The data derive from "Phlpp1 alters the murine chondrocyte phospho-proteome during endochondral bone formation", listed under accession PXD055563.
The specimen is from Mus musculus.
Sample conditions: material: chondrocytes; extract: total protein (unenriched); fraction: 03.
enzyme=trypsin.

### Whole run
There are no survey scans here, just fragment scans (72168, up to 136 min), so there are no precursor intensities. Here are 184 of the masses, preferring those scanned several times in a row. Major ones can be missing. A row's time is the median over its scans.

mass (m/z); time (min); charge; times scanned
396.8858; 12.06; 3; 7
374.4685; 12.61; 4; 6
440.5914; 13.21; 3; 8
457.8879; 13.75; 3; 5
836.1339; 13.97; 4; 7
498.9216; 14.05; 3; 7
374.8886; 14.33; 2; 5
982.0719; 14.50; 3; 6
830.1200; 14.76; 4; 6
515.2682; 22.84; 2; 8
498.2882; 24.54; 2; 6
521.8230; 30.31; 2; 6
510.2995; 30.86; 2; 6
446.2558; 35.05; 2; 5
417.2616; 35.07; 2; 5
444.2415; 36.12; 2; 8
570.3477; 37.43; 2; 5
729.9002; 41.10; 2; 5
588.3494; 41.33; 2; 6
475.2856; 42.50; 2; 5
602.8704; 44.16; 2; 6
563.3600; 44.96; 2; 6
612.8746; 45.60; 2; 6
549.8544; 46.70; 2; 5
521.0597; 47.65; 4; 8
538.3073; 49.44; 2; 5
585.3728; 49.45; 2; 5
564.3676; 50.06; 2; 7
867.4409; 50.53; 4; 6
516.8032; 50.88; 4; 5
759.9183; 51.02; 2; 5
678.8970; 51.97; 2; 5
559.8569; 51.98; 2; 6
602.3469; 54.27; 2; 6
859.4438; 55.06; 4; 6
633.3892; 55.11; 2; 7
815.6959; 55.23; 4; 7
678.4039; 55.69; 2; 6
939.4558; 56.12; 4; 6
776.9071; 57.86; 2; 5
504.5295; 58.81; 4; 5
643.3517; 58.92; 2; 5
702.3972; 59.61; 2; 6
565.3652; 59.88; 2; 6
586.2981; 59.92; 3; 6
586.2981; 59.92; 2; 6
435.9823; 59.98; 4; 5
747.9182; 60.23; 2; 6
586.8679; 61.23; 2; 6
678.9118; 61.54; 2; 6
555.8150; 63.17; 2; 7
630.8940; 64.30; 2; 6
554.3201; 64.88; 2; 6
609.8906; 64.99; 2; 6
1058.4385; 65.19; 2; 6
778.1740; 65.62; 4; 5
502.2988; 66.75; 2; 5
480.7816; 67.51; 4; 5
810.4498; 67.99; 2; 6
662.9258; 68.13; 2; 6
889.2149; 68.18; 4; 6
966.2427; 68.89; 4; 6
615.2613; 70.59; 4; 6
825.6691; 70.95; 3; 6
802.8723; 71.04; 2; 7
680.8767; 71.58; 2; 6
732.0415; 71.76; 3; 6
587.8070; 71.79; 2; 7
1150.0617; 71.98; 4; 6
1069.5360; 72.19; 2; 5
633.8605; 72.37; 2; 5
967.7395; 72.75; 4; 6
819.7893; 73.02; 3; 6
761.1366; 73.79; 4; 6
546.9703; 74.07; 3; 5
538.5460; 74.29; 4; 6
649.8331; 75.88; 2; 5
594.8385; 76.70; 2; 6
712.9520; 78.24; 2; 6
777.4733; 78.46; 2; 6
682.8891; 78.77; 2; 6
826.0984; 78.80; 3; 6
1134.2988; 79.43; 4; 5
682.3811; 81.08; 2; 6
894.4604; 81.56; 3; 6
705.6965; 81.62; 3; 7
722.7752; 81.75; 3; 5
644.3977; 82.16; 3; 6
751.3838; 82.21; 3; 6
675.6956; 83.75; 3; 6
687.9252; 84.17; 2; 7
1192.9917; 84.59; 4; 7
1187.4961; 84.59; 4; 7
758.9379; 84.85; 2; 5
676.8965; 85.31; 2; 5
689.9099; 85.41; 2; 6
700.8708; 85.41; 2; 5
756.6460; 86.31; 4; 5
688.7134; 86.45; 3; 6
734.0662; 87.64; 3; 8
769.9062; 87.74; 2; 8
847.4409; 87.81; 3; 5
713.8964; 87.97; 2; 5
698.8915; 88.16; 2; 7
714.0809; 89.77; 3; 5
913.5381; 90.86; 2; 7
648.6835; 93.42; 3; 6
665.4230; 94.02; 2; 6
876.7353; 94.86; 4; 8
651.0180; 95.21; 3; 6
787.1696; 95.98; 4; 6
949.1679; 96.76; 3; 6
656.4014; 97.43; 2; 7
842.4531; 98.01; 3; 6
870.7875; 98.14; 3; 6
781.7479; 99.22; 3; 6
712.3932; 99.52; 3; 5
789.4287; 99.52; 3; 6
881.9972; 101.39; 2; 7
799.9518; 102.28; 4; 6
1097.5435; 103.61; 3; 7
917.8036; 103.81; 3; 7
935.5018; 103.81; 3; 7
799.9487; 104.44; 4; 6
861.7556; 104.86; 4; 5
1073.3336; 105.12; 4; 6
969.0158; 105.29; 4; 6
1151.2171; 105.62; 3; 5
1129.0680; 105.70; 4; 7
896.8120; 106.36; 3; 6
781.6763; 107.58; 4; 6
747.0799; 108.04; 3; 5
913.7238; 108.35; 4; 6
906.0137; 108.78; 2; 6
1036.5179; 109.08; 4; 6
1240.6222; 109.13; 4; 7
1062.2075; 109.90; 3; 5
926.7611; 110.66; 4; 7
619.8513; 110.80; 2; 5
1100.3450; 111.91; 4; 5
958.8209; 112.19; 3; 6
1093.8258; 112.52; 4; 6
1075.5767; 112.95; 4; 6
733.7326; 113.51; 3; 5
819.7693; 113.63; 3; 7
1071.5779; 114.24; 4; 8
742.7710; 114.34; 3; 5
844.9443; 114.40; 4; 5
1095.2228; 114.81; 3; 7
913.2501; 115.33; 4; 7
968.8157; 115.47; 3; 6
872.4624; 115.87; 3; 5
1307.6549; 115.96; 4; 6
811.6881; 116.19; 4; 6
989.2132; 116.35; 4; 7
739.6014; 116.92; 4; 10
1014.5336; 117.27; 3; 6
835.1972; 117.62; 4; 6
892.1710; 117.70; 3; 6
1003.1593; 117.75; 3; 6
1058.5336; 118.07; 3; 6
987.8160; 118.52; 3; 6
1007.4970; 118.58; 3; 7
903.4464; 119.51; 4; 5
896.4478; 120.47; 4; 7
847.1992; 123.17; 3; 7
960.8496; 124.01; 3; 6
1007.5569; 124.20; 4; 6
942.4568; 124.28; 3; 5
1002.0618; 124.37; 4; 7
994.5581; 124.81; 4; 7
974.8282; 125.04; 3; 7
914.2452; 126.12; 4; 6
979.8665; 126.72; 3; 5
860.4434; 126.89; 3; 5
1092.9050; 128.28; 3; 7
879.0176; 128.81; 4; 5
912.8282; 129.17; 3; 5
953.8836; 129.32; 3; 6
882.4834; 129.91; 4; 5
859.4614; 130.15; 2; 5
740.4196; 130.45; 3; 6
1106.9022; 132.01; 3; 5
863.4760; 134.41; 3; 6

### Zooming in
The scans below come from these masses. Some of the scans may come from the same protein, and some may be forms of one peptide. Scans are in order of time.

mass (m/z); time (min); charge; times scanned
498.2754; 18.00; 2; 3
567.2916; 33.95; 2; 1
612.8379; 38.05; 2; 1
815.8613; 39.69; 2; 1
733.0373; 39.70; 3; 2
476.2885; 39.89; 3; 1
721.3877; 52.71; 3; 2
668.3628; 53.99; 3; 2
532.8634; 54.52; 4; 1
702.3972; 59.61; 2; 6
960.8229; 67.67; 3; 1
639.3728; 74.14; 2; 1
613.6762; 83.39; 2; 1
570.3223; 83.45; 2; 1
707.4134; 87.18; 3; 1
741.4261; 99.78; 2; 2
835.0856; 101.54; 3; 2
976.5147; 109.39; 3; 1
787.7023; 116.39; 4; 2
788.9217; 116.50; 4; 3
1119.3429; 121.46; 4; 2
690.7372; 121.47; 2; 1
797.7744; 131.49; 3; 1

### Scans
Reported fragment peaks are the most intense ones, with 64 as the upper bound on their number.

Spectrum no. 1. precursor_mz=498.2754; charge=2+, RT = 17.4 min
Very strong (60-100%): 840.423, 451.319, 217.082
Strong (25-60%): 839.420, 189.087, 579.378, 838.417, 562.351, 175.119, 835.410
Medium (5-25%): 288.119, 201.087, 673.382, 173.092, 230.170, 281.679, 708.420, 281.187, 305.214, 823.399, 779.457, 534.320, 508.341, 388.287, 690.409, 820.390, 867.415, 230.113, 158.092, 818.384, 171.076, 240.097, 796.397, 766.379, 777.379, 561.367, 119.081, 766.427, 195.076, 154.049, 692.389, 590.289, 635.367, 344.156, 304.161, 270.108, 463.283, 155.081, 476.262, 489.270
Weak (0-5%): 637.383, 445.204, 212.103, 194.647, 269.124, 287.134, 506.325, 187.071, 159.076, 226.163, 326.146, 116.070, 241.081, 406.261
Likeliest peptide: [TMTpro]-TGATGER [good]
Source protein: Kinesin-like protein KIF21A (Kif21a, Q9QXL2) (or a close relative)
Interpreted peaks: 175.12 -> y1, 304.16 -> y2, 590.29 -> y6, 406.26 -> b1, 463.28 -> b2, 534.32 -> b3, 635.37 -> b4, 692.39 -> b5, 158.09 -> y1-NH3, 287.13 -> y2-NH3, 344.16 -> y3-NH3, 445.20 -> y4-NH3, 506.33 -> a3, 489.27 -> parent-H2O(2+), 305.21 -> whole tag

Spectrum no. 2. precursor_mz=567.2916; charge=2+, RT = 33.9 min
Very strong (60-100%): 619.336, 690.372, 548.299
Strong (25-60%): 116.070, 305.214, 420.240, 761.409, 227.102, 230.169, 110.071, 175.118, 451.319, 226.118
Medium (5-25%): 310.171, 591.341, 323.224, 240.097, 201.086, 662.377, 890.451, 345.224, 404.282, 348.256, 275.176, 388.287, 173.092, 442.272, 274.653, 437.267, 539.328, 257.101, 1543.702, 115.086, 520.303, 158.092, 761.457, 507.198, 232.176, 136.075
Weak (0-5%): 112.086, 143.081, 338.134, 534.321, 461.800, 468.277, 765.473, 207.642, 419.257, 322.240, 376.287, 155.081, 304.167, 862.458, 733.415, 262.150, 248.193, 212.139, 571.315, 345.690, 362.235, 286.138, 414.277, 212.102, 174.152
Likeliest peptide: [TMTpro]-DQAAAEQP [firm]
Source protein: Conserved oligomeric Golgi complex subunit 2 (Cog2, Q921L5)
Interpreted peaks: 116.07 -> y1, 420.24 -> b1, 548.30 -> b2, 619.34 -> b3, 690.37 -> b4, 761.41 -> b5, 890.45 -> b6, 226.12 -> y2-H2O, 227.10 -> y2-NH3, 520.30 -> a2, 591.34 -> a3, 662.38 -> a4, 733.42 -> a5, 862.46 -> a6, 115.09 -> internal-AA-CO, 143.08 -> internal-AA, 173.09 -> internal-AE-CO, 201.09 -> internal-AE, 305.21 -> whole tag

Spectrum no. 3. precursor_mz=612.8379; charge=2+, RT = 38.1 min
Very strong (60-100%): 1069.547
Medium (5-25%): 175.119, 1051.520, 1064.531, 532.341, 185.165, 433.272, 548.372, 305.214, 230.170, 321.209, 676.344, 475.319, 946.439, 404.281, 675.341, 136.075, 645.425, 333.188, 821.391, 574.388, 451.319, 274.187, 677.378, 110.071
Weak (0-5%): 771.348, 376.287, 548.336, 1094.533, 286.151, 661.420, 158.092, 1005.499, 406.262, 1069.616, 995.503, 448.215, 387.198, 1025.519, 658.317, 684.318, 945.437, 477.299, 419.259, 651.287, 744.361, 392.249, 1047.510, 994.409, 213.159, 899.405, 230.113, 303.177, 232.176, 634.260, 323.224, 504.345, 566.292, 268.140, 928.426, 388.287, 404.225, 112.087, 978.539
Likeliest peptide: [TMTpro]-VAVSC[Carbamidomethyl]TQR [firm]
Source protein: Probable phospholipid-transporting ATPase IIB (Atp9b, P98195)
Interpreted peaks: 175.12 -> y1, 303.18 -> y2, 404.23 -> y3, 651.29 -> y5, 821.39 -> y7, 404.28 -> b1, 475.32 -> b2, 574.39 -> b3, 661.42 -> b4, 158.09 -> y1-NH3, 286.15 -> y2-NH3, 387.20 -> y3-NH3, 634.26 -> y5-NH3, 376.29 -> a1, 112.09 -> Imm-R-NH3, 305.21 -> whole tag

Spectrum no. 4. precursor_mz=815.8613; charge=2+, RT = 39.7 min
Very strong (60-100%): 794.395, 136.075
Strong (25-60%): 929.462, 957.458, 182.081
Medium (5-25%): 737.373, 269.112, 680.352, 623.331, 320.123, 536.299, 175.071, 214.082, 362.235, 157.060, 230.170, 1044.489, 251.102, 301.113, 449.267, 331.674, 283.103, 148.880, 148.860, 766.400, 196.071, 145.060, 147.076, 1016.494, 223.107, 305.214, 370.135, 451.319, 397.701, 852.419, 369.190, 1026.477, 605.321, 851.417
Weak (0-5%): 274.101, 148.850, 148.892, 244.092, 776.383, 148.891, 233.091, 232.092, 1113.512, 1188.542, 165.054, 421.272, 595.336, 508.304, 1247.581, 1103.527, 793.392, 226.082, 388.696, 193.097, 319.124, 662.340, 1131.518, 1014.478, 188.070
Likeliest peptide: [TMTpro]-GSSSGGGYSSGSSSY [firm]
Source protein: Keratin, type II cytoskeletal 2 epidermal (KRT2, P35908, Homo sapiens) (or a close relative), a common contaminant
Interpreted peaks: 182.08 -> y1, 269.11 -> y2, 362.24 -> b1, 449.27 -> b2, 536.30 -> b3, 623.33 -> b4, 680.35 -> b5, 737.37 -> b6, 794.40 -> b7, 957.46 -> b8, 1044.49 -> b9, 1131.52 -> b10, 1188.54 -> b11, 251.10 -> y2-H2O, 605.32 -> b4-H2O, 662.34 -> b5-H2O, 776.38 -> b7-H2O, 1026.48 -> b9-H2O, 1113.51 -> b10-H2O, 421.27 -> a2, 508.30 -> a3, 595.34 -> a4, 766.40 -> a7, 929.46 -> a8, 1016.49 -> a9, 1103.53 -> a10, 145.06 -> internal-SG, 147.08 -> internal-SS-CO, 157.06 -> internal-SS-H2O, 175.07 -> internal-SS, 214.08 -> internal-SSG-H2O, 232.09 -> internal-SSG, 319.12 -> internal-SSSG, 136.08 -> Imm-Y, 305.21 -> whole tag

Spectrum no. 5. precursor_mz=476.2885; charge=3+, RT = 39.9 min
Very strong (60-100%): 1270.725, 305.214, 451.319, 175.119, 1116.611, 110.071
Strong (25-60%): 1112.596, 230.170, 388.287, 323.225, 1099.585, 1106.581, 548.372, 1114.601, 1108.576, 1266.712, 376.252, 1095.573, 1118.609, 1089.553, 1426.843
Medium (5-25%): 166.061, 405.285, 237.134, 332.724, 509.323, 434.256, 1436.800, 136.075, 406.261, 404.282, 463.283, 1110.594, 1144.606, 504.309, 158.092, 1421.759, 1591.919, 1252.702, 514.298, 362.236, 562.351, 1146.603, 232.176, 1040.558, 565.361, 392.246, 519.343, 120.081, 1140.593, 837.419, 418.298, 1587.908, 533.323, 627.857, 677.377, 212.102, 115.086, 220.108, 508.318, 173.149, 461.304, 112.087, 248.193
Likeliest peptide: no peptide assigned

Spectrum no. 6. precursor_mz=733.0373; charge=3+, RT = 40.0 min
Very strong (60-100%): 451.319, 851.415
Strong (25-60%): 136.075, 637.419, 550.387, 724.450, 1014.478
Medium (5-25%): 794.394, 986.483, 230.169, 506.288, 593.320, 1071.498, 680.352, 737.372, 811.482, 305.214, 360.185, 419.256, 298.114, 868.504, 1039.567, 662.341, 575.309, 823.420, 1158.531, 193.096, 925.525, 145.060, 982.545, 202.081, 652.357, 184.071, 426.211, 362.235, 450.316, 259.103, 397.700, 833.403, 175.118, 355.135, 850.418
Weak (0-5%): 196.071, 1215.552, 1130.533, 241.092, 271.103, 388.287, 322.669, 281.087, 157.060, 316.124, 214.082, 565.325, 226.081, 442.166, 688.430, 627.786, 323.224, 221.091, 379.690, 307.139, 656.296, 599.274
Likeliest peptide: [TMTpro]-GGSSSGGGYGSGGGGSSSVK[TMTpro] [firm]
Source protein: Keratin, type II cytoskeletal 2 epidermal (KRT2, P35908, Homo sapiens) (or a close relative), a common contaminant
Interpreted peaks: 451.32 -> y1, 550.39 -> y2, 637.42 -> y3, 724.45 -> y4, 811.48 -> y5, 868.50 -> y6, 925.53 -> y7, 982.55 -> y8, 1039.57 -> y9, 362.24 -> b1, 419.26 -> b2, 506.29 -> b3, 593.32 -> b4, 680.35 -> b5, 737.37 -> b6, 794.39 -> b7, 851.42 -> b8, 1014.48 -> b9, 1071.50 -> b10, 1158.53 -> b11, 1215.55 -> b12, 575.31 -> b4-H2O, 662.34 -> b5-H2O, 833.40 -> b8-H2O, 565.33 -> a4, 652.36 -> a5, 823.42 -> a8, 986.48 -> a9, 1130.53 -> a11, 145.06 -> internal-GS, 184.07 -> internal-SGG-H2O, 193.10 -> internal-GY-CO, 202.08 -> internal-SGG, 221.09 -> internal-GY, 259.10 -> internal-SGGG, 136.08 -> Imm-Y, 305.21 -> whole tag

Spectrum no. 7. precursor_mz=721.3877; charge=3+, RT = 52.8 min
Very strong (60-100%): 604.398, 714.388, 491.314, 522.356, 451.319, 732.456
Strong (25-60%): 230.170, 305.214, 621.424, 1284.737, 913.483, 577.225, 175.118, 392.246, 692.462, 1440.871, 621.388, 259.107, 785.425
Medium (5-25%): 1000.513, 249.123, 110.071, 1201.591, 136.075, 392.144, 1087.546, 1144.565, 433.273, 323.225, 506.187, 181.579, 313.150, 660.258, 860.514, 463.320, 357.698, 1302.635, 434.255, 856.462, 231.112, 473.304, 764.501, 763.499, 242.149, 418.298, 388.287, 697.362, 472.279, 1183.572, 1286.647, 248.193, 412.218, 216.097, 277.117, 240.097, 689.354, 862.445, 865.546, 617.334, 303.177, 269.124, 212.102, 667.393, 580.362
Likeliest peptide: [TMTpro]-SVLQQTGGSSGAAPTNVQR [firm]
Source protein: Aminoacyl tRNA synthase complex-interacting multifunctional protein 2 (Aimp2, Q8R010)
Interpreted peaks: 175.12 -> y1, 303.18 -> y2, 617.33 -> y5, 714.39 -> y6, 357.70 -> y6(2+), 785.43 -> y7, 856.46 -> y8, 913.48 -> y9, 1000.51 -> y10, 1087.55 -> y11, 1144.57 -> y12, 1201.59 -> y13, 1302.64 -> y14, 392.25 -> b1, 491.31 -> b2, 604.40 -> b3, 732.46 -> b4, 860.51 -> b5, 697.36 -> y6-NH3, 1183.57 -> y13-H2O, 473.30 -> b2-H2O, 463.32 -> a2, 216.10 -> internal-TN, 242.15 -> internal-LQ, 313.15 -> internal-PTN, 412.22 -> internal-PTNV, 305.21 -> whole tag

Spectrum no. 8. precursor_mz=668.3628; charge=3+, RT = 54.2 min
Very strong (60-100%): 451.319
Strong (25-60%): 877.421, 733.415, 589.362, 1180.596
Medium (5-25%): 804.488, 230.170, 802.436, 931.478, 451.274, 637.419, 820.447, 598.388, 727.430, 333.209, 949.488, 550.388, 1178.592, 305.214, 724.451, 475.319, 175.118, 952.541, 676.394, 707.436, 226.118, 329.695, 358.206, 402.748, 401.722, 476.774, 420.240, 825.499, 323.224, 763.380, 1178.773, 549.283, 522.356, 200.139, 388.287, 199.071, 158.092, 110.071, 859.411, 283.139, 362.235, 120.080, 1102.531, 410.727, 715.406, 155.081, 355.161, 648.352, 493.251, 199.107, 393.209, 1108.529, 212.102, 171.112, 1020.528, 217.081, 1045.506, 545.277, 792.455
Likeliest peptide: [TMTpro]-DEVDGGPAGPPGGAAK[TMTpro] [firm]
Source protein: Cell cycle control protein 50A (Tmem30a, Q8VEK0)
Interpreted peaks: 451.32 -> y1, 522.36 -> y2, 707.44 -> y5, 804.49 -> y6, 402.75 -> y6(2+), 451.27 -> y7(2+), 420.24 -> b1, 549.28 -> b2, 648.35 -> b3, 763.38 -> b4, 877.42 -> b6, 1045.51 -> b8, 1102.53 -> b9, 859.41 -> b6-H2O, 212.10 -> internal-GGP, 226.12 -> internal-GPA, 283.14 -> internal-GGPA, 305.21 -> whole tag
Probable second peptide in the scan: [TMTpro]-GLNSGSEASATSSVK[TMTpro], charge 3, m/z 668.37; its peaks: 475.32 -> b2, 550.39 -> y2, 589.36 -> b3, 637.42 -> y3, 676.39 -> b4, 724.45 -> y4, 733.42 -> b5, 820.45 -> b6, 825.50 -> y5, 949.49 -> b7, 1020.53 -> b8, 1178.59 -> b10

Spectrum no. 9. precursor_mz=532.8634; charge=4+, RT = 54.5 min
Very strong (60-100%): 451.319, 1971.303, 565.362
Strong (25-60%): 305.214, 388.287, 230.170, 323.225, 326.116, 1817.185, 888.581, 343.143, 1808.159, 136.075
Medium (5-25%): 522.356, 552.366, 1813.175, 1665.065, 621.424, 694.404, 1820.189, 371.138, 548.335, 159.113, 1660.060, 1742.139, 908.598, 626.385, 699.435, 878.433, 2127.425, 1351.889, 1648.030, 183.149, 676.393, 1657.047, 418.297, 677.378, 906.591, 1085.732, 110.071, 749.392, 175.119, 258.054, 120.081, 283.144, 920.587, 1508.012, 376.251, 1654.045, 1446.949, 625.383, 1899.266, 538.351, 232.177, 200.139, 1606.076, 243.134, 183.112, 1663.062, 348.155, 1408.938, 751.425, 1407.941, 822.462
Likeliest peptide: [TMTpro]-AK[TMTpro]K[TMTpro]PAVVAK[TMTpro] [firm]
Source protein: Elongation factor 1-beta (Eef1b, O70251)
Interpreted peaks: 451.32 -> y1, 522.36 -> y2, 621.42 -> y3, 888.58 -> y6, 376.25 -> b1, 1408.94 -> b5, 1508.01 -> b6, 305.21 -> whole tag

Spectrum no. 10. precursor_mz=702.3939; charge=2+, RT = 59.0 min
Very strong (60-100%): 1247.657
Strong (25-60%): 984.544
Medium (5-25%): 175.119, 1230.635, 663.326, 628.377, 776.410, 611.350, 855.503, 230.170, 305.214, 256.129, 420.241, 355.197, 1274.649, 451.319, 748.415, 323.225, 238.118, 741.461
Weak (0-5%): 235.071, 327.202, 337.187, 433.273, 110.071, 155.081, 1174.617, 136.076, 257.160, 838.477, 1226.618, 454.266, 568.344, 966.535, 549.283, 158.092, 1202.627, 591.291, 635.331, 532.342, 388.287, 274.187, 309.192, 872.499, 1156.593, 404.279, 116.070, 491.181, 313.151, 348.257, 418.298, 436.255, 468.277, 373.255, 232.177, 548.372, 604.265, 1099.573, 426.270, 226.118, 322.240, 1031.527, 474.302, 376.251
Likeliest peptide: [TMTpro]-DENIPGTVVR [firm]
Source protein: Probable phospholipid-transporting ATPase IIB (Atp9b, P98195)
Interpreted peaks: 175.12 -> y1, 274.19 -> y2, 373.26 -> y3, 474.30 -> y4, 628.38 -> y6, 741.46 -> y7, 855.50 -> y8, 984.54 -> y9, 420.24 -> b1, 549.28 -> b2, 663.33 -> b3, 776.41 -> b4, 1031.53 -> b7, 158.09 -> y1-NH3, 257.16 -> y2-NH3, 611.35 -> y6-NH3, 838.48 -> y8-NH3, 966.54 -> y9-H2O, 635.33 -> a3, 748.42 -> a4, 238.12 -> internal-PGT-H2O, 256.13 -> internal-PGT, 355.20 -> internal-PGTV, 454.27 -> internal-PGTVV, 305.21 -> whole tag

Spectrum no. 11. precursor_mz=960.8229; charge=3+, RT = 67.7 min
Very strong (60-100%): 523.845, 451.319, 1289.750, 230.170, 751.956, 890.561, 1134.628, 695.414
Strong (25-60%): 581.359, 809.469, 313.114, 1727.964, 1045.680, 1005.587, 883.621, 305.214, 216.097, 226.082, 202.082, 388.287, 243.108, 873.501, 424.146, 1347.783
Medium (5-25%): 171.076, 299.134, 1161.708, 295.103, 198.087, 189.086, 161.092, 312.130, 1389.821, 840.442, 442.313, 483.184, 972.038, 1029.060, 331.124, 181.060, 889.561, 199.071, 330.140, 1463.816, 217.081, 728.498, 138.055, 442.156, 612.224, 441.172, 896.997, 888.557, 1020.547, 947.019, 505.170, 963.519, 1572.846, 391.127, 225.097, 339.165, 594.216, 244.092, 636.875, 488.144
Likeliest peptide: TSQNSELNNM[Oxidation]QDLVEDYK[TMTpro]K[TMTpro] [firm]
Source protein: Keratin, type II cytoskeletal 2 epidermal (KRT2, P35908, Homo sapiens) (or a close relative), a common contaminant
Interpreted peaks: 451.32 -> y1, 883.62 -> y2, 442.31 -> y2(2+), 523.85 -> y3(2+), 1161.71 -> y4, 581.36 -> y4(2+), 1389.82 -> y6, 695.41 -> y6(2+), 751.96 -> y7(2+), 809.47 -> y8(2+), 873.50 -> y9(2+), 947.02 -> y10(2+), 189.09 -> b2, 636.88 -> y5-H2O(2+), 171.08 -> b2-H2O, 299.13 -> b3-H2O, 161.09 -> a2, 312.13 -> internal-SQN-H2O, 313.11 -> internal-NSE-H2O, 330.14 -> internal-SQN, 331.12 -> internal-NSE, 391.13 -> internal-M[Oxidation]QD, 505.17 -> internal-NM[Oxidation]QD, 840.44 -> internal-EDYK[TMTpro], 305.21 -> whole tag

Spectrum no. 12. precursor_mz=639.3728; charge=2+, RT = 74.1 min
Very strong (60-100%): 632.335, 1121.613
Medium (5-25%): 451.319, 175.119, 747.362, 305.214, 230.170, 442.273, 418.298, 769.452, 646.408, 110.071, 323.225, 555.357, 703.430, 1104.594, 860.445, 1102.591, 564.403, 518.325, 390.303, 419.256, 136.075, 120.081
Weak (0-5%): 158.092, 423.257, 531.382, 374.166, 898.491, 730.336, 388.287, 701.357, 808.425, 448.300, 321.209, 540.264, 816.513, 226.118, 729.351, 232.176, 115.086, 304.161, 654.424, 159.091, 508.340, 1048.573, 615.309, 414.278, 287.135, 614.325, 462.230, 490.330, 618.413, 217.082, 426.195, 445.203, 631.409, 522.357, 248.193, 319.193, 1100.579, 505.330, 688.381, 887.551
Likeliest peptide: [TMTpro]-ILN[Deamidated]GLASER [firm]
Source protein: Mechanosensitive cation channel TMEM63A (Tmem63a, Q91YT8)
Interpreted peaks: 175.12 -> y1, 304.16 -> y2, 462.23 -> y4, 632.34 -> y6, 747.36 -> y7, 860.45 -> y8, 418.30 -> b1, 531.38 -> b2, 646.41 -> b3, 703.43 -> b4, 816.51 -> b5, 887.55 -> b6, 158.09 -> y1-NH3, 287.14 -> y2-NH3, 374.17 -> y3-NH3, 445.20 -> y4-NH3, 614.33 -> y6-H2O, 615.31 -> y6-NH3, 729.35 -> y7-H2O, 730.34 -> y7-NH3, 390.30 -> a1, 618.41 -> a3, 217.08 -> internal-SE, 305.21 -> whole tag

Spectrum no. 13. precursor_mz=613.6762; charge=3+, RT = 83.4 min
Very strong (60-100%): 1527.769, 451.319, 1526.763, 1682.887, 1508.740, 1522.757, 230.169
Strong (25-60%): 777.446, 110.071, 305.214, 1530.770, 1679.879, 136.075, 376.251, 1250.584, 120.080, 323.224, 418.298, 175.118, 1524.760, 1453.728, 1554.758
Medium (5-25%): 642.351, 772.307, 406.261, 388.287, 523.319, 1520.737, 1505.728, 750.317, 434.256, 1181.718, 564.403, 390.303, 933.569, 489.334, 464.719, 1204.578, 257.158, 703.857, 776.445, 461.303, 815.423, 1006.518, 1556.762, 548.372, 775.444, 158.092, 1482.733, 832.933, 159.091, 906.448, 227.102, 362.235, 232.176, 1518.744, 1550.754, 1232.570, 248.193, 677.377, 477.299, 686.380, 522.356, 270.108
Likeliest peptide: no confident match

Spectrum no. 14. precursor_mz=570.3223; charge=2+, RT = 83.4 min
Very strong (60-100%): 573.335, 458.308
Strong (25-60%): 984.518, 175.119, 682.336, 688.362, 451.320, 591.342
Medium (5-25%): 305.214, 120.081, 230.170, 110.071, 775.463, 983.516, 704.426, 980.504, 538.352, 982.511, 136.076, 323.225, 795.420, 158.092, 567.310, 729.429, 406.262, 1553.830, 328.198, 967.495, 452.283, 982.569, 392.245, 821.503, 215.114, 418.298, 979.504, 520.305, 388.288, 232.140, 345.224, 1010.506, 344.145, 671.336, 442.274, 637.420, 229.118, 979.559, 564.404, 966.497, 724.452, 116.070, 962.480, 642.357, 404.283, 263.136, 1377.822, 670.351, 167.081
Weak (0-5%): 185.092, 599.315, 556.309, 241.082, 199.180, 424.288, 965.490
Likeliest peptide: [TMTpro]-FN[Deamidated]DILGR [firm]
Source protein: Casein kinase II subunit alpha (Csnk2a1, Q60737)
Interpreted peaks: 175.12 -> y1, 232.14 -> y2, 345.22 -> y3, 458.31 -> y4, 573.34 -> y5, 688.36 -> y6, 452.28 -> b1, 567.31 -> b2, 682.34 -> b3, 795.42 -> b4, 158.09 -> y1-NH3, 215.11 -> y2-NH3, 328.20 -> y3-NH3, 556.31 -> y5-NH3, 670.35 -> y6-H2O, 671.34 -> y6-NH3, 424.29 -> a1, 229.12 -> internal-DI, 344.15 -> internal-N[Deamidated]DI, 120.08 -> Imm-F, 305.21 -> whole tag

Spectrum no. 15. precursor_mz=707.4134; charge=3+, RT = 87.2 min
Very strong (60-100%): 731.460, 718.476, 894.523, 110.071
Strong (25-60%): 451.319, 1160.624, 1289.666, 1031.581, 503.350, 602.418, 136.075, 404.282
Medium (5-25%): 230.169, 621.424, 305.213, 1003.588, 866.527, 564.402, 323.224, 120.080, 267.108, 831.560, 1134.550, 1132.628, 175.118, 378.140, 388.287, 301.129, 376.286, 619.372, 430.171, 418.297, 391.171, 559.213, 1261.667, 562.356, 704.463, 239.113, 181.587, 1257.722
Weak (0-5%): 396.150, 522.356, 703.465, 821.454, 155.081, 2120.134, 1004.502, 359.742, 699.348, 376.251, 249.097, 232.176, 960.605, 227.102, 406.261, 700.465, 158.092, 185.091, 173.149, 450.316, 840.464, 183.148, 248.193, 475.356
Likeliest peptide: [TMTpro]-VVVEYHEELPGLK[TMTpro] [firm]
Source protein: Nuclear cap-binding protein subunit 3 (Ncbp3, Q8BZR9)
Interpreted peaks: 451.32 -> y1, 564.40 -> y2, 621.42 -> y3, 718.48 -> y4, 359.74 -> y4(2+), 831.56 -> y5, 960.61 -> y6, 404.28 -> b1, 503.35 -> b2, 602.42 -> b3, 731.46 -> b4, 894.52 -> b5, 1031.58 -> b6, 1160.62 -> b7, 1289.67 -> b8, 700.47 -> y4-H2O, 376.29 -> a1, 475.36 -> a2, 703.47 -> a4, 866.53 -> a5, 1003.59 -> a6, 1132.63 -> a7, 1261.67 -> a8, 155.08 -> internal-PG, 239.11 -> internal-HE-CO, 249.10 -> internal-HE-H2O, 267.11 -> internal-HE, 301.13 -> internal-YH, 378.14 -> internal-HEE-H2O, 396.15 -> internal-HEE, 430.17 -> internal-EYH, 559.21 -> internal-EYHE, 110.07 -> Imm-H, 136.08 -> Imm-Y, 305.21 -> whole tag

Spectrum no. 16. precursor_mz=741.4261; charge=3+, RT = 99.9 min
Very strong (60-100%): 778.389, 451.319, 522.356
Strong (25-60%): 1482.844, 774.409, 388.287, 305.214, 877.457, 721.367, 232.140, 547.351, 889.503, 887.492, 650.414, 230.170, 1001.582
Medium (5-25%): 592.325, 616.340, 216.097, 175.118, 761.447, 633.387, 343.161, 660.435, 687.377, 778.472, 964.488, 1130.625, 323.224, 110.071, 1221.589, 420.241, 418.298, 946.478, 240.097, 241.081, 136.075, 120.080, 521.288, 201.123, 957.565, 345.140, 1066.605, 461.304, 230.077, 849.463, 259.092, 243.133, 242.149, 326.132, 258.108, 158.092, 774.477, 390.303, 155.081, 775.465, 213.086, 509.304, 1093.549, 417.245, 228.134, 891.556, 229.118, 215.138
Likeliest peptide: NK[TMTpro]LNDLEEALQQAK[TMTpro] [firm]
Source protein: Keratin, type II cytoskeletal 2 epidermal (KRT2, P35908, Homo sapiens) (or a close relative), a common contaminant
Interpreted peaks: 451.32 -> y1, 522.36 -> y2, 650.41 -> y3, 778.47 -> y4, 891.56 -> y5, 547.35 -> b2, 660.44 -> b3, 774.48 -> b4, 889.50 -> b5, 633.39 -> y3-NH3, 761.45 -> y4-NH3, 343.16 -> internal-LND, 775.47 -> internal-K[TMTpro]LND, 305.21 -> whole tag

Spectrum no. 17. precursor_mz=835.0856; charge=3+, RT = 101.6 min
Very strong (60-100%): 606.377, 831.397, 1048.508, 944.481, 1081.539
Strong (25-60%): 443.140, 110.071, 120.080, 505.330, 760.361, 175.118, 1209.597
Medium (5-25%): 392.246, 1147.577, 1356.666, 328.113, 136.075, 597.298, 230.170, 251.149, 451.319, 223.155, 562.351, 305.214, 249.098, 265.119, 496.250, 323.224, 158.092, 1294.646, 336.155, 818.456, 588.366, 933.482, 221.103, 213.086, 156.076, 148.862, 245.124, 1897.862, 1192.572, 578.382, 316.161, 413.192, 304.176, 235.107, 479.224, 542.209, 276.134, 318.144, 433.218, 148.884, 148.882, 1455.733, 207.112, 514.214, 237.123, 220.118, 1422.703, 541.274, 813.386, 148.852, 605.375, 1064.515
Likeliest peptide: [TMTpro]-SLTPDDDVFQHLAYTYASR [firm]
Source protein: Carboxypeptidase M (Cpm, Q80V42)
Interpreted peaks: 175.12 -> y1, 496.25 -> y4, 597.30 -> y5, 760.36 -> y6, 831.40 -> y7, 944.48 -> y8, 1081.54 -> y9, 541.27 -> y9(2+), 1209.60 -> y10, 1356.67 -> y11, 1455.73 -> y12, 1897.86 -> y16, 392.25 -> b1, 505.33 -> b2, 606.38 -> b3, 818.46 -> b5, 933.48 -> b6, 1048.51 -> b7, 1147.58 -> b8, 1294.65 -> b9, 1422.70 -> b10, 158.09 -> y1-NH3, 245.12 -> y2-NH3, 316.16 -> y3-NH3, 479.22 -> y4-NH3, 813.39 -> y7-H2O, 1064.52 -> y9-NH3, 1192.57 -> y10-NH3, 588.37 -> b3-H2O, 578.38 -> a3, 207.11 -> internal-AY-CO, 213.09 -> internal-PD, 223.16 -> internal-HL-CO, 235.11 -> internal-AY, 237.12 -> internal-YT-CO, 251.15 -> internal-HL, 265.12 -> internal-YT, 276.13 -> internal-FQ, 318.14 -> internal-AYT-H2O, 328.11 -> internal-PDD, 336.16 -> internal-AYT, 413.19 -> internal-FQH, 443.14 -> internal-PDDD, 542.21 -> internal-PDDDV, 110.07 -> Imm-H, 120.08 -> Imm-F, 136.08 -> Imm-Y, 305.21 -> whole tag

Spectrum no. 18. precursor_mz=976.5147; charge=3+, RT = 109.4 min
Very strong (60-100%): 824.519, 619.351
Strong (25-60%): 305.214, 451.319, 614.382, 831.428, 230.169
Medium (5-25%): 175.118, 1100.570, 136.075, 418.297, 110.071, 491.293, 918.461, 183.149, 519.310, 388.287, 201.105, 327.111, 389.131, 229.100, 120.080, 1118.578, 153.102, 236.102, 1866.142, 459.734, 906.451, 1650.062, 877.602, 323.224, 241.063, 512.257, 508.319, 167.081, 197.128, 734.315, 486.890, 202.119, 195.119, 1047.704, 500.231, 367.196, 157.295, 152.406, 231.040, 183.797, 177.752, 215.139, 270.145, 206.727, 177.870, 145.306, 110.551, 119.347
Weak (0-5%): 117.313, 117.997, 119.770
Likeliest peptide: [TMTpro]-WQPDSISVSNPSC[Carbamidomethyl]PMIPLYK[TMTpro] [good]
Source protein: Carboxypeptidase M (Cpm, Q80V42)
Interpreted peaks: 451.32 -> y1, 614.38 -> y2, 824.52 -> y4, 491.29 -> b1, 619.35 -> b2, 831.43 -> b4, 918.46 -> b5, 1118.58 -> b7, 1100.57 -> b7-H2O, 201.11 -> internal-PM-CO, 229.10 -> internal-PM, 389.13 -> internal-C[Carbamidomethyl]PM, 500.23 -> internal-PDSIS, 136.08 -> Imm-Y, 305.21 -> whole tag

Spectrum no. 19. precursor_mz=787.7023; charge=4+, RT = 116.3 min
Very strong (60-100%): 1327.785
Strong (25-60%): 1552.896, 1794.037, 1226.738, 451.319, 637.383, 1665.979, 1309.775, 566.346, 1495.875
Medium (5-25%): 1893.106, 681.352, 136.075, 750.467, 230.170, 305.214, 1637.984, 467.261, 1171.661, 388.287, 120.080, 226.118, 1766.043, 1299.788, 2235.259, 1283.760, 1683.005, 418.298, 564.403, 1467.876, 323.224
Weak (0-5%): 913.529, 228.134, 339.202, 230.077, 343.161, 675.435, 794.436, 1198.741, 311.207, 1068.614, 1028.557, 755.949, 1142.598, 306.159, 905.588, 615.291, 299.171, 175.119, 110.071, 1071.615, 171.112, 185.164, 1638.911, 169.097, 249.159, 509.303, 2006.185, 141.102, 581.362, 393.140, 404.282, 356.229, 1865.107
Likeliest peptide: [TMTpro]-GFGDLK[TMTpro]TPAGLQVLNDYLADK[TMTpro] [firm]
Source protein: Elongation factor 1-beta (Eef1b, O70251)
Interpreted peaks: 451.32 -> y1, 566.35 -> y2, 637.38 -> y3, 750.47 -> y4, 913.53 -> y5, 1028.56 -> y6, 1142.60 -> y7, 509.30 -> b2, 681.35 -> b4, 794.44 -> b5, 1226.74 -> b6, 1327.79 -> b7, 1495.88 -> b9, 1552.90 -> b10, 1665.98 -> b11, 1794.04 -> b12, 1893.11 -> b13, 2006.19 -> b14, 2235.26 -> b16, 1309.78 -> b7-H2O, 1198.74 -> a6, 1299.79 -> a7, 1467.88 -> a9, 1637.98 -> a11, 1766.04 -> a12, 1865.11 -> a13, 141.10 -> internal-PA-CO, 169.10 -> internal-PA, 171.11 -> internal-GL, 226.12 -> internal-PAG, 228.13 -> internal-QV, 230.08 -> internal-ND, 299.17 -> internal-GLQ, 339.20 -> internal-PAGL, 343.16 -> internal-LND, 393.14 -> internal-NDY, 467.26 -> internal-PAGLQ, 120.08 -> Imm-F, 136.08 -> Imm-Y, 305.21 -> whole tag

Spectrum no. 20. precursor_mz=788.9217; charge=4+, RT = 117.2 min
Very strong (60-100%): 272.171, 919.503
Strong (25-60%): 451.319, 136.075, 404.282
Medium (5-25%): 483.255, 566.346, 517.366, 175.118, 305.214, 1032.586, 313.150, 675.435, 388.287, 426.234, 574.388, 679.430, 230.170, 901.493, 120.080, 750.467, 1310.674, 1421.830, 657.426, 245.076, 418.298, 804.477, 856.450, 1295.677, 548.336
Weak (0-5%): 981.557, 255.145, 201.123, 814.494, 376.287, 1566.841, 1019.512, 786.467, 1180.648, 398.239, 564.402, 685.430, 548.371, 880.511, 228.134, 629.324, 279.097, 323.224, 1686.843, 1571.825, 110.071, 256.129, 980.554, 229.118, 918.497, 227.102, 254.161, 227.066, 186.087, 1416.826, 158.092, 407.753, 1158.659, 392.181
Likeliest peptide: [TMTpro]-VLGTEDLYDYIDK[TMTpro]YNIELDPR [firm]
Source protein: Casein kinase II subunit alpha (Csnk2a1, Q60737)
Interpreted peaks: 175.12 -> y1, 272.17 -> y2, 629.32 -> y5, 856.45 -> y7, 1019.51 -> y8, 1566.84 -> y10, 404.28 -> b1, 517.37 -> b2, 574.39 -> b3, 675.44 -> b4, 804.48 -> b5, 919.50 -> b6, 1032.59 -> b7, 1310.67 -> b9, 158.09 -> y1-NH3, 254.16 -> y2-H2O, 255.15 -> y2-NH3, 483.26 -> y4-NH3, 657.43 -> b4-H2O, 786.47 -> b5-H2O, 901.49 -> b6-H2O, 376.29 -> a1, 201.12 -> internal-DL-CO, 227.07 -> internal-ED-H2O, 228.13 -> internal-NI, 229.12 -> internal-DL, 245.08 -> internal-ED, 279.10 -> internal-YD, 392.18 -> internal-DLY, 548.34 -> internal-DK[TMTpro], 136.08 -> Imm-Y, 305.21 -> whole tag

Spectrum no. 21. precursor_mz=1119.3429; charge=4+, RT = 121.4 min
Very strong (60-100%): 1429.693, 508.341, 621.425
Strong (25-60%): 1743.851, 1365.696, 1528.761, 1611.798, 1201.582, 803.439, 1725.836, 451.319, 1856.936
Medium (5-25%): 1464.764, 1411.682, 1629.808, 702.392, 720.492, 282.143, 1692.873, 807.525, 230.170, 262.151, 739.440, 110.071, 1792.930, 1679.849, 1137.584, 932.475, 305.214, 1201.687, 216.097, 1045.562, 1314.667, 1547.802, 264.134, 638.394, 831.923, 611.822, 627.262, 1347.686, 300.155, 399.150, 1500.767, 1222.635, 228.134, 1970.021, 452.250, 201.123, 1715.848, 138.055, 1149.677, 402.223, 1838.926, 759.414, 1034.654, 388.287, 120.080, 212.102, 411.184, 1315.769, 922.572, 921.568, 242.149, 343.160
Likeliest peptide: [TMTpro]-M[Oxidation]IHTPDADLDVTNILQADEPTTLATNTLDLNSVLGK[TMTpro] [firm]
Source protein: Aminoacyl tRNA synthase complex-interacting multifunctional protein 2 (Aimp2, Q8R010)
Interpreted peaks: 451.32 -> y1, 508.34 -> y2, 621.43 -> y3, 720.49 -> y4, 807.53 -> y5, 921.57 -> y6, 1034.65 -> y7, 1149.68 -> y8, 452.25 -> b1, 702.39 -> b3, 803.44 -> b4, 402.22 -> b4(2+), 1201.58 -> b8, 1314.67 -> b9, 1429.69 -> b10, 1528.76 -> b11, 1629.81 -> b12, 1743.85 -> b13, 1856.94 -> b14, 1970.02 -> b15, 638.39 -> b3-CH4SO, 739.44 -> b4-CH4SO, 1137.58 -> b8-CH4SO, 1365.70 -> b10-CH4SO, 1411.68 -> b10-H2O, 1464.76 -> b11-CH4SO, 1611.80 -> b12-H2O, 1679.85 -> b13-CH4SO, 1725.84 -> b13-H2O, 1792.93 -> b14-CH4SO, 1838.93 -> b14-H2O, 1500.77 -> a11, 1715.85 -> a13, 201.12 -> internal-VT, 216.10 -> internal-TN, 228.13 -> internal-NI, 242.15 -> internal-LQ, 300.16 -> internal-ADL, 343.16 -> internal-DLN, 399.15 -> internal-PDAD, 627.26 -> internal-PDADLD, 110.07 -> Imm-H, 305.21 -> whole tag, 922.57 -> y6 iso1

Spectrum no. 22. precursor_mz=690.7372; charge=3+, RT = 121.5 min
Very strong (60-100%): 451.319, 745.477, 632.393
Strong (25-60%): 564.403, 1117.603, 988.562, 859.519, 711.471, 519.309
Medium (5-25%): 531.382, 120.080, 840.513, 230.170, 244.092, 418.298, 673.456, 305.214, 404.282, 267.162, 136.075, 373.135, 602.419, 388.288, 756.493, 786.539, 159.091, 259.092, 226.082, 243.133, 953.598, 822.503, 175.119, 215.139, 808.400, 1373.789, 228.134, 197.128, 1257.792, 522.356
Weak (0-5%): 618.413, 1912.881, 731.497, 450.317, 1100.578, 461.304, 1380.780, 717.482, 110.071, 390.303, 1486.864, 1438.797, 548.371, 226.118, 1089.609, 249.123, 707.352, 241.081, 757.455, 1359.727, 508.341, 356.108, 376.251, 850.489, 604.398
Likeliest peptide: [TMTpro]-VDLLNQ[Deamidated]EIEFLK[TMTpro] [good]; [TMTpro]-VDLLN[Deamidated]QEIEFLK[TMTpro] [speculative]
Source protein: Keratin, type II cytoskeletal 2 epidermal (KRT2, P35908, Homo sapiens) (or a close relative), a common contaminant
Interpreted peaks for the first candidate: 451.32 -> y1, 564.40 -> y2, 711.47 -> y3, 840.51 -> y4, 953.60 -> y5, 1438.80 -> y9, 404.28 -> b1, 519.31 -> b2, 632.39 -> b3, 745.48 -> b4, 859.52 -> b5, 988.56 -> b6, 1117.60 -> b7, 1359.73 -> b9, 822.50 -> y4-H2O, 1100.58 -> b7-NH3, 604.40 -> a3, 717.48 -> a4, 1089.61 -> a7, 215.14 -> internal-EI-CO, 228.13 -> internal-LN, 241.08 -> internal-Q[Deamidated]E-H2O, 243.13 -> internal-EI, 244.09 -> internal-NQ[Deamidated], 259.09 -> internal-Q[Deamidated]E, 373.14 -> internal-NQ[Deamidated]E, 120.08 -> Imm-F, 305.21 -> whole tag

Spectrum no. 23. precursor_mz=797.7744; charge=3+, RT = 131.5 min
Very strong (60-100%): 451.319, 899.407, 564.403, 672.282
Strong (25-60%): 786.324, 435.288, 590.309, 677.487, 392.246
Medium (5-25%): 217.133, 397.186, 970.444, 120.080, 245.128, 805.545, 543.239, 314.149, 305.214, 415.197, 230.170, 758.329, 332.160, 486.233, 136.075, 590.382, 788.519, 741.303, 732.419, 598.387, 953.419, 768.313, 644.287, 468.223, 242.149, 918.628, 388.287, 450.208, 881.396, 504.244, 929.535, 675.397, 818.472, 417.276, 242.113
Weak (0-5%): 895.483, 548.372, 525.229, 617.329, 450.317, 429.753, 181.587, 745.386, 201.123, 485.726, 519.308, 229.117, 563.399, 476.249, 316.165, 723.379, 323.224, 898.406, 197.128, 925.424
Likeliest peptide: [TMTpro]-SC[Trioxidation]ENLAPFSTALQLLK[TMTpro] [good]
Source protein: Aminoacyl tRNA synthase complex-interacting multifunctional protein 2 (Aimp2, Q8R010)
Interpreted peaks: 451.32 -> y1, 564.40 -> y2, 677.49 -> y3, 805.55 -> y4, 918.63 -> y5, 392.25 -> b1, 543.24 -> b2, 672.28 -> b3, 786.32 -> b4, 899.41 -> b5, 970.44 -> b6, 788.52 -> y4-NH3, 525.23 -> b2-H2O, 768.31 -> b4-H2O, 881.40 -> b5-H2O, 953.42 -> b6-NH3, 644.29 -> a3, 758.33 -> a4, 217.13 -> internal-PF-CO, 242.15 -> internal-LQ, 245.13 -> internal-PF, 314.15 -> internal-PFS-H2O, 316.17 -> internal-APF, 332.16 -> internal-PFS, 504.24 -> internal-PFSTA, 617.33 -> internal-PFSTAL, 120.08 -> Imm-F, 305.21 -> whole tag

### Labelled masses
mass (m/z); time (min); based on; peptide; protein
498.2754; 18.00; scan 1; [TMTpro]-TGATGER; Kif21a (or a close relative)
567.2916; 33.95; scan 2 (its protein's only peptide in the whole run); [TMTpro]-DQAAAEQP; Cog2 (rests on one peptide)
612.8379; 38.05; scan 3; [TMTpro]-VAVSC[Carbamidomethyl]TQR; Atp9b
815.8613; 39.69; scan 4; [TMTpro]-GSSSGGGYSSGSSSY; KRT2 of Homo sapiens (or a close relative), a contaminant
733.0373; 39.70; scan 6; [TMTpro]-GGSSSGGGYGSGGGGSSSVK[TMTpro]; KRT2 of Homo sapiens (or a close relative), a contaminant
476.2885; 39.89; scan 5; unassigned; -
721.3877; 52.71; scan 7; [TMTpro]-SVLQQTGGSSGAAPTNVQR; Aimp2
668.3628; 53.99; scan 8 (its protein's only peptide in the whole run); [TMTpro]-DEVDGGPAGPPGGAAK[TMTpro]; Tmem30a (rests on one peptide)
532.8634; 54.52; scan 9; [TMTpro]-AK[TMTpro]K[TMTpro]PAVVAK[TMTpro]; Eef1b
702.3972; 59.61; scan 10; [TMTpro]-DENIPGTVVR; Atp9b
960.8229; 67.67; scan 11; TSQNSELNNM[Oxidation]QDLVEDYK[TMTpro]K[TMTpro]; KRT2 of Homo sapiens (or a close relative), a contaminant
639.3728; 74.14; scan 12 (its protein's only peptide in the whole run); [TMTpro]-ILN[Deamidated]GLASER; Tmem63a (rests on one peptide)
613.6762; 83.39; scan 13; unassigned; -
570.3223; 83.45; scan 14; [TMTpro]-FN[Deamidated]DILGR; Csnk2a1
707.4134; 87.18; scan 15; [TMTpro]-VVVEYHEELPGLK[TMTpro]; Ncbp3
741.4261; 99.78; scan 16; NK[TMTpro]LNDLEEALQQAK[TMTpro]; KRT2 of Homo sapiens (or a close relative), a contaminant
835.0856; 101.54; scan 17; [TMTpro]-SLTPDDDVFQHLAYTYASR; Cpm
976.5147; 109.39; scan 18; [TMTpro]-WQPDSISVSNPSC[Carbamidomethyl]PMIPLYK[TMTpro]; Cpm
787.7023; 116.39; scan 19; [TMTpro]-GFGDLK[TMTpro]TPAGLQVLNDYLADK[TMTpro]; Eef1b
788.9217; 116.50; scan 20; [TMTpro]-VLGTEDLYDYIDK[TMTpro]YNIELDPR; Csnk2a1
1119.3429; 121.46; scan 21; [TMTpro]-M[Oxidation]IHTPDADLDVTNILQADEPTTLATNTLDLNSVLGK[TMTpro]; Aimp2
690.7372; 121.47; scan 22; [TMTpro]-VDLLNQ[Deamidated]EIEFLK[TMTpro] (site uncertain); KRT2 of Homo sapiens (or a close relative), a contaminant
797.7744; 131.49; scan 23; [TMTpro]-SC[Trioxidation]ENLAPFSTALQLLK[TMTpro]; Aimp2

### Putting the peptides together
- Scans 3 and 10: 2 peptides of Probable phospholipid-transporting ATPase IIB (Atp9b, P98195). These scans cover residues 278-285 and 441-450 of its 1146 residues.
- Scans 4, 6, 11, 16 and 22: 5 peptides of Keratin, type II cytoskeletal 2 epidermal (KRT2, P35908, Homo sapiens), a common contaminant. These scans cover residues 248-266, 303-314, 440-453, 525-539 and 604-623 of its 639 residues.
- Scans 7, 21 and 23: 3 peptides of Aminoacyl tRNA synthase complex-interacting multifunctional protein 2 (Aimp2, Q8R010). These scans cover residues 79-114, 283-301 and 305-320 of its 320 residues.
- Scans 9 and 19: 2 peptides of Elongation factor 1-beta (Eef1b, O70251). These scans cover residues 2-22 and 131-139 of its 225 residues.
- Scans 14 and 20: 2 peptides of Casein kinase II subunit alpha (Csnk2a1, Q60737). These scans cover residues 248-275 of its 391 residues.
- Scans 17 and 18: 2 peptides of Carboxypeptidase M (Cpm, Q80V42). These scans cover residues 214-232 and 398-417 of its 443 residues.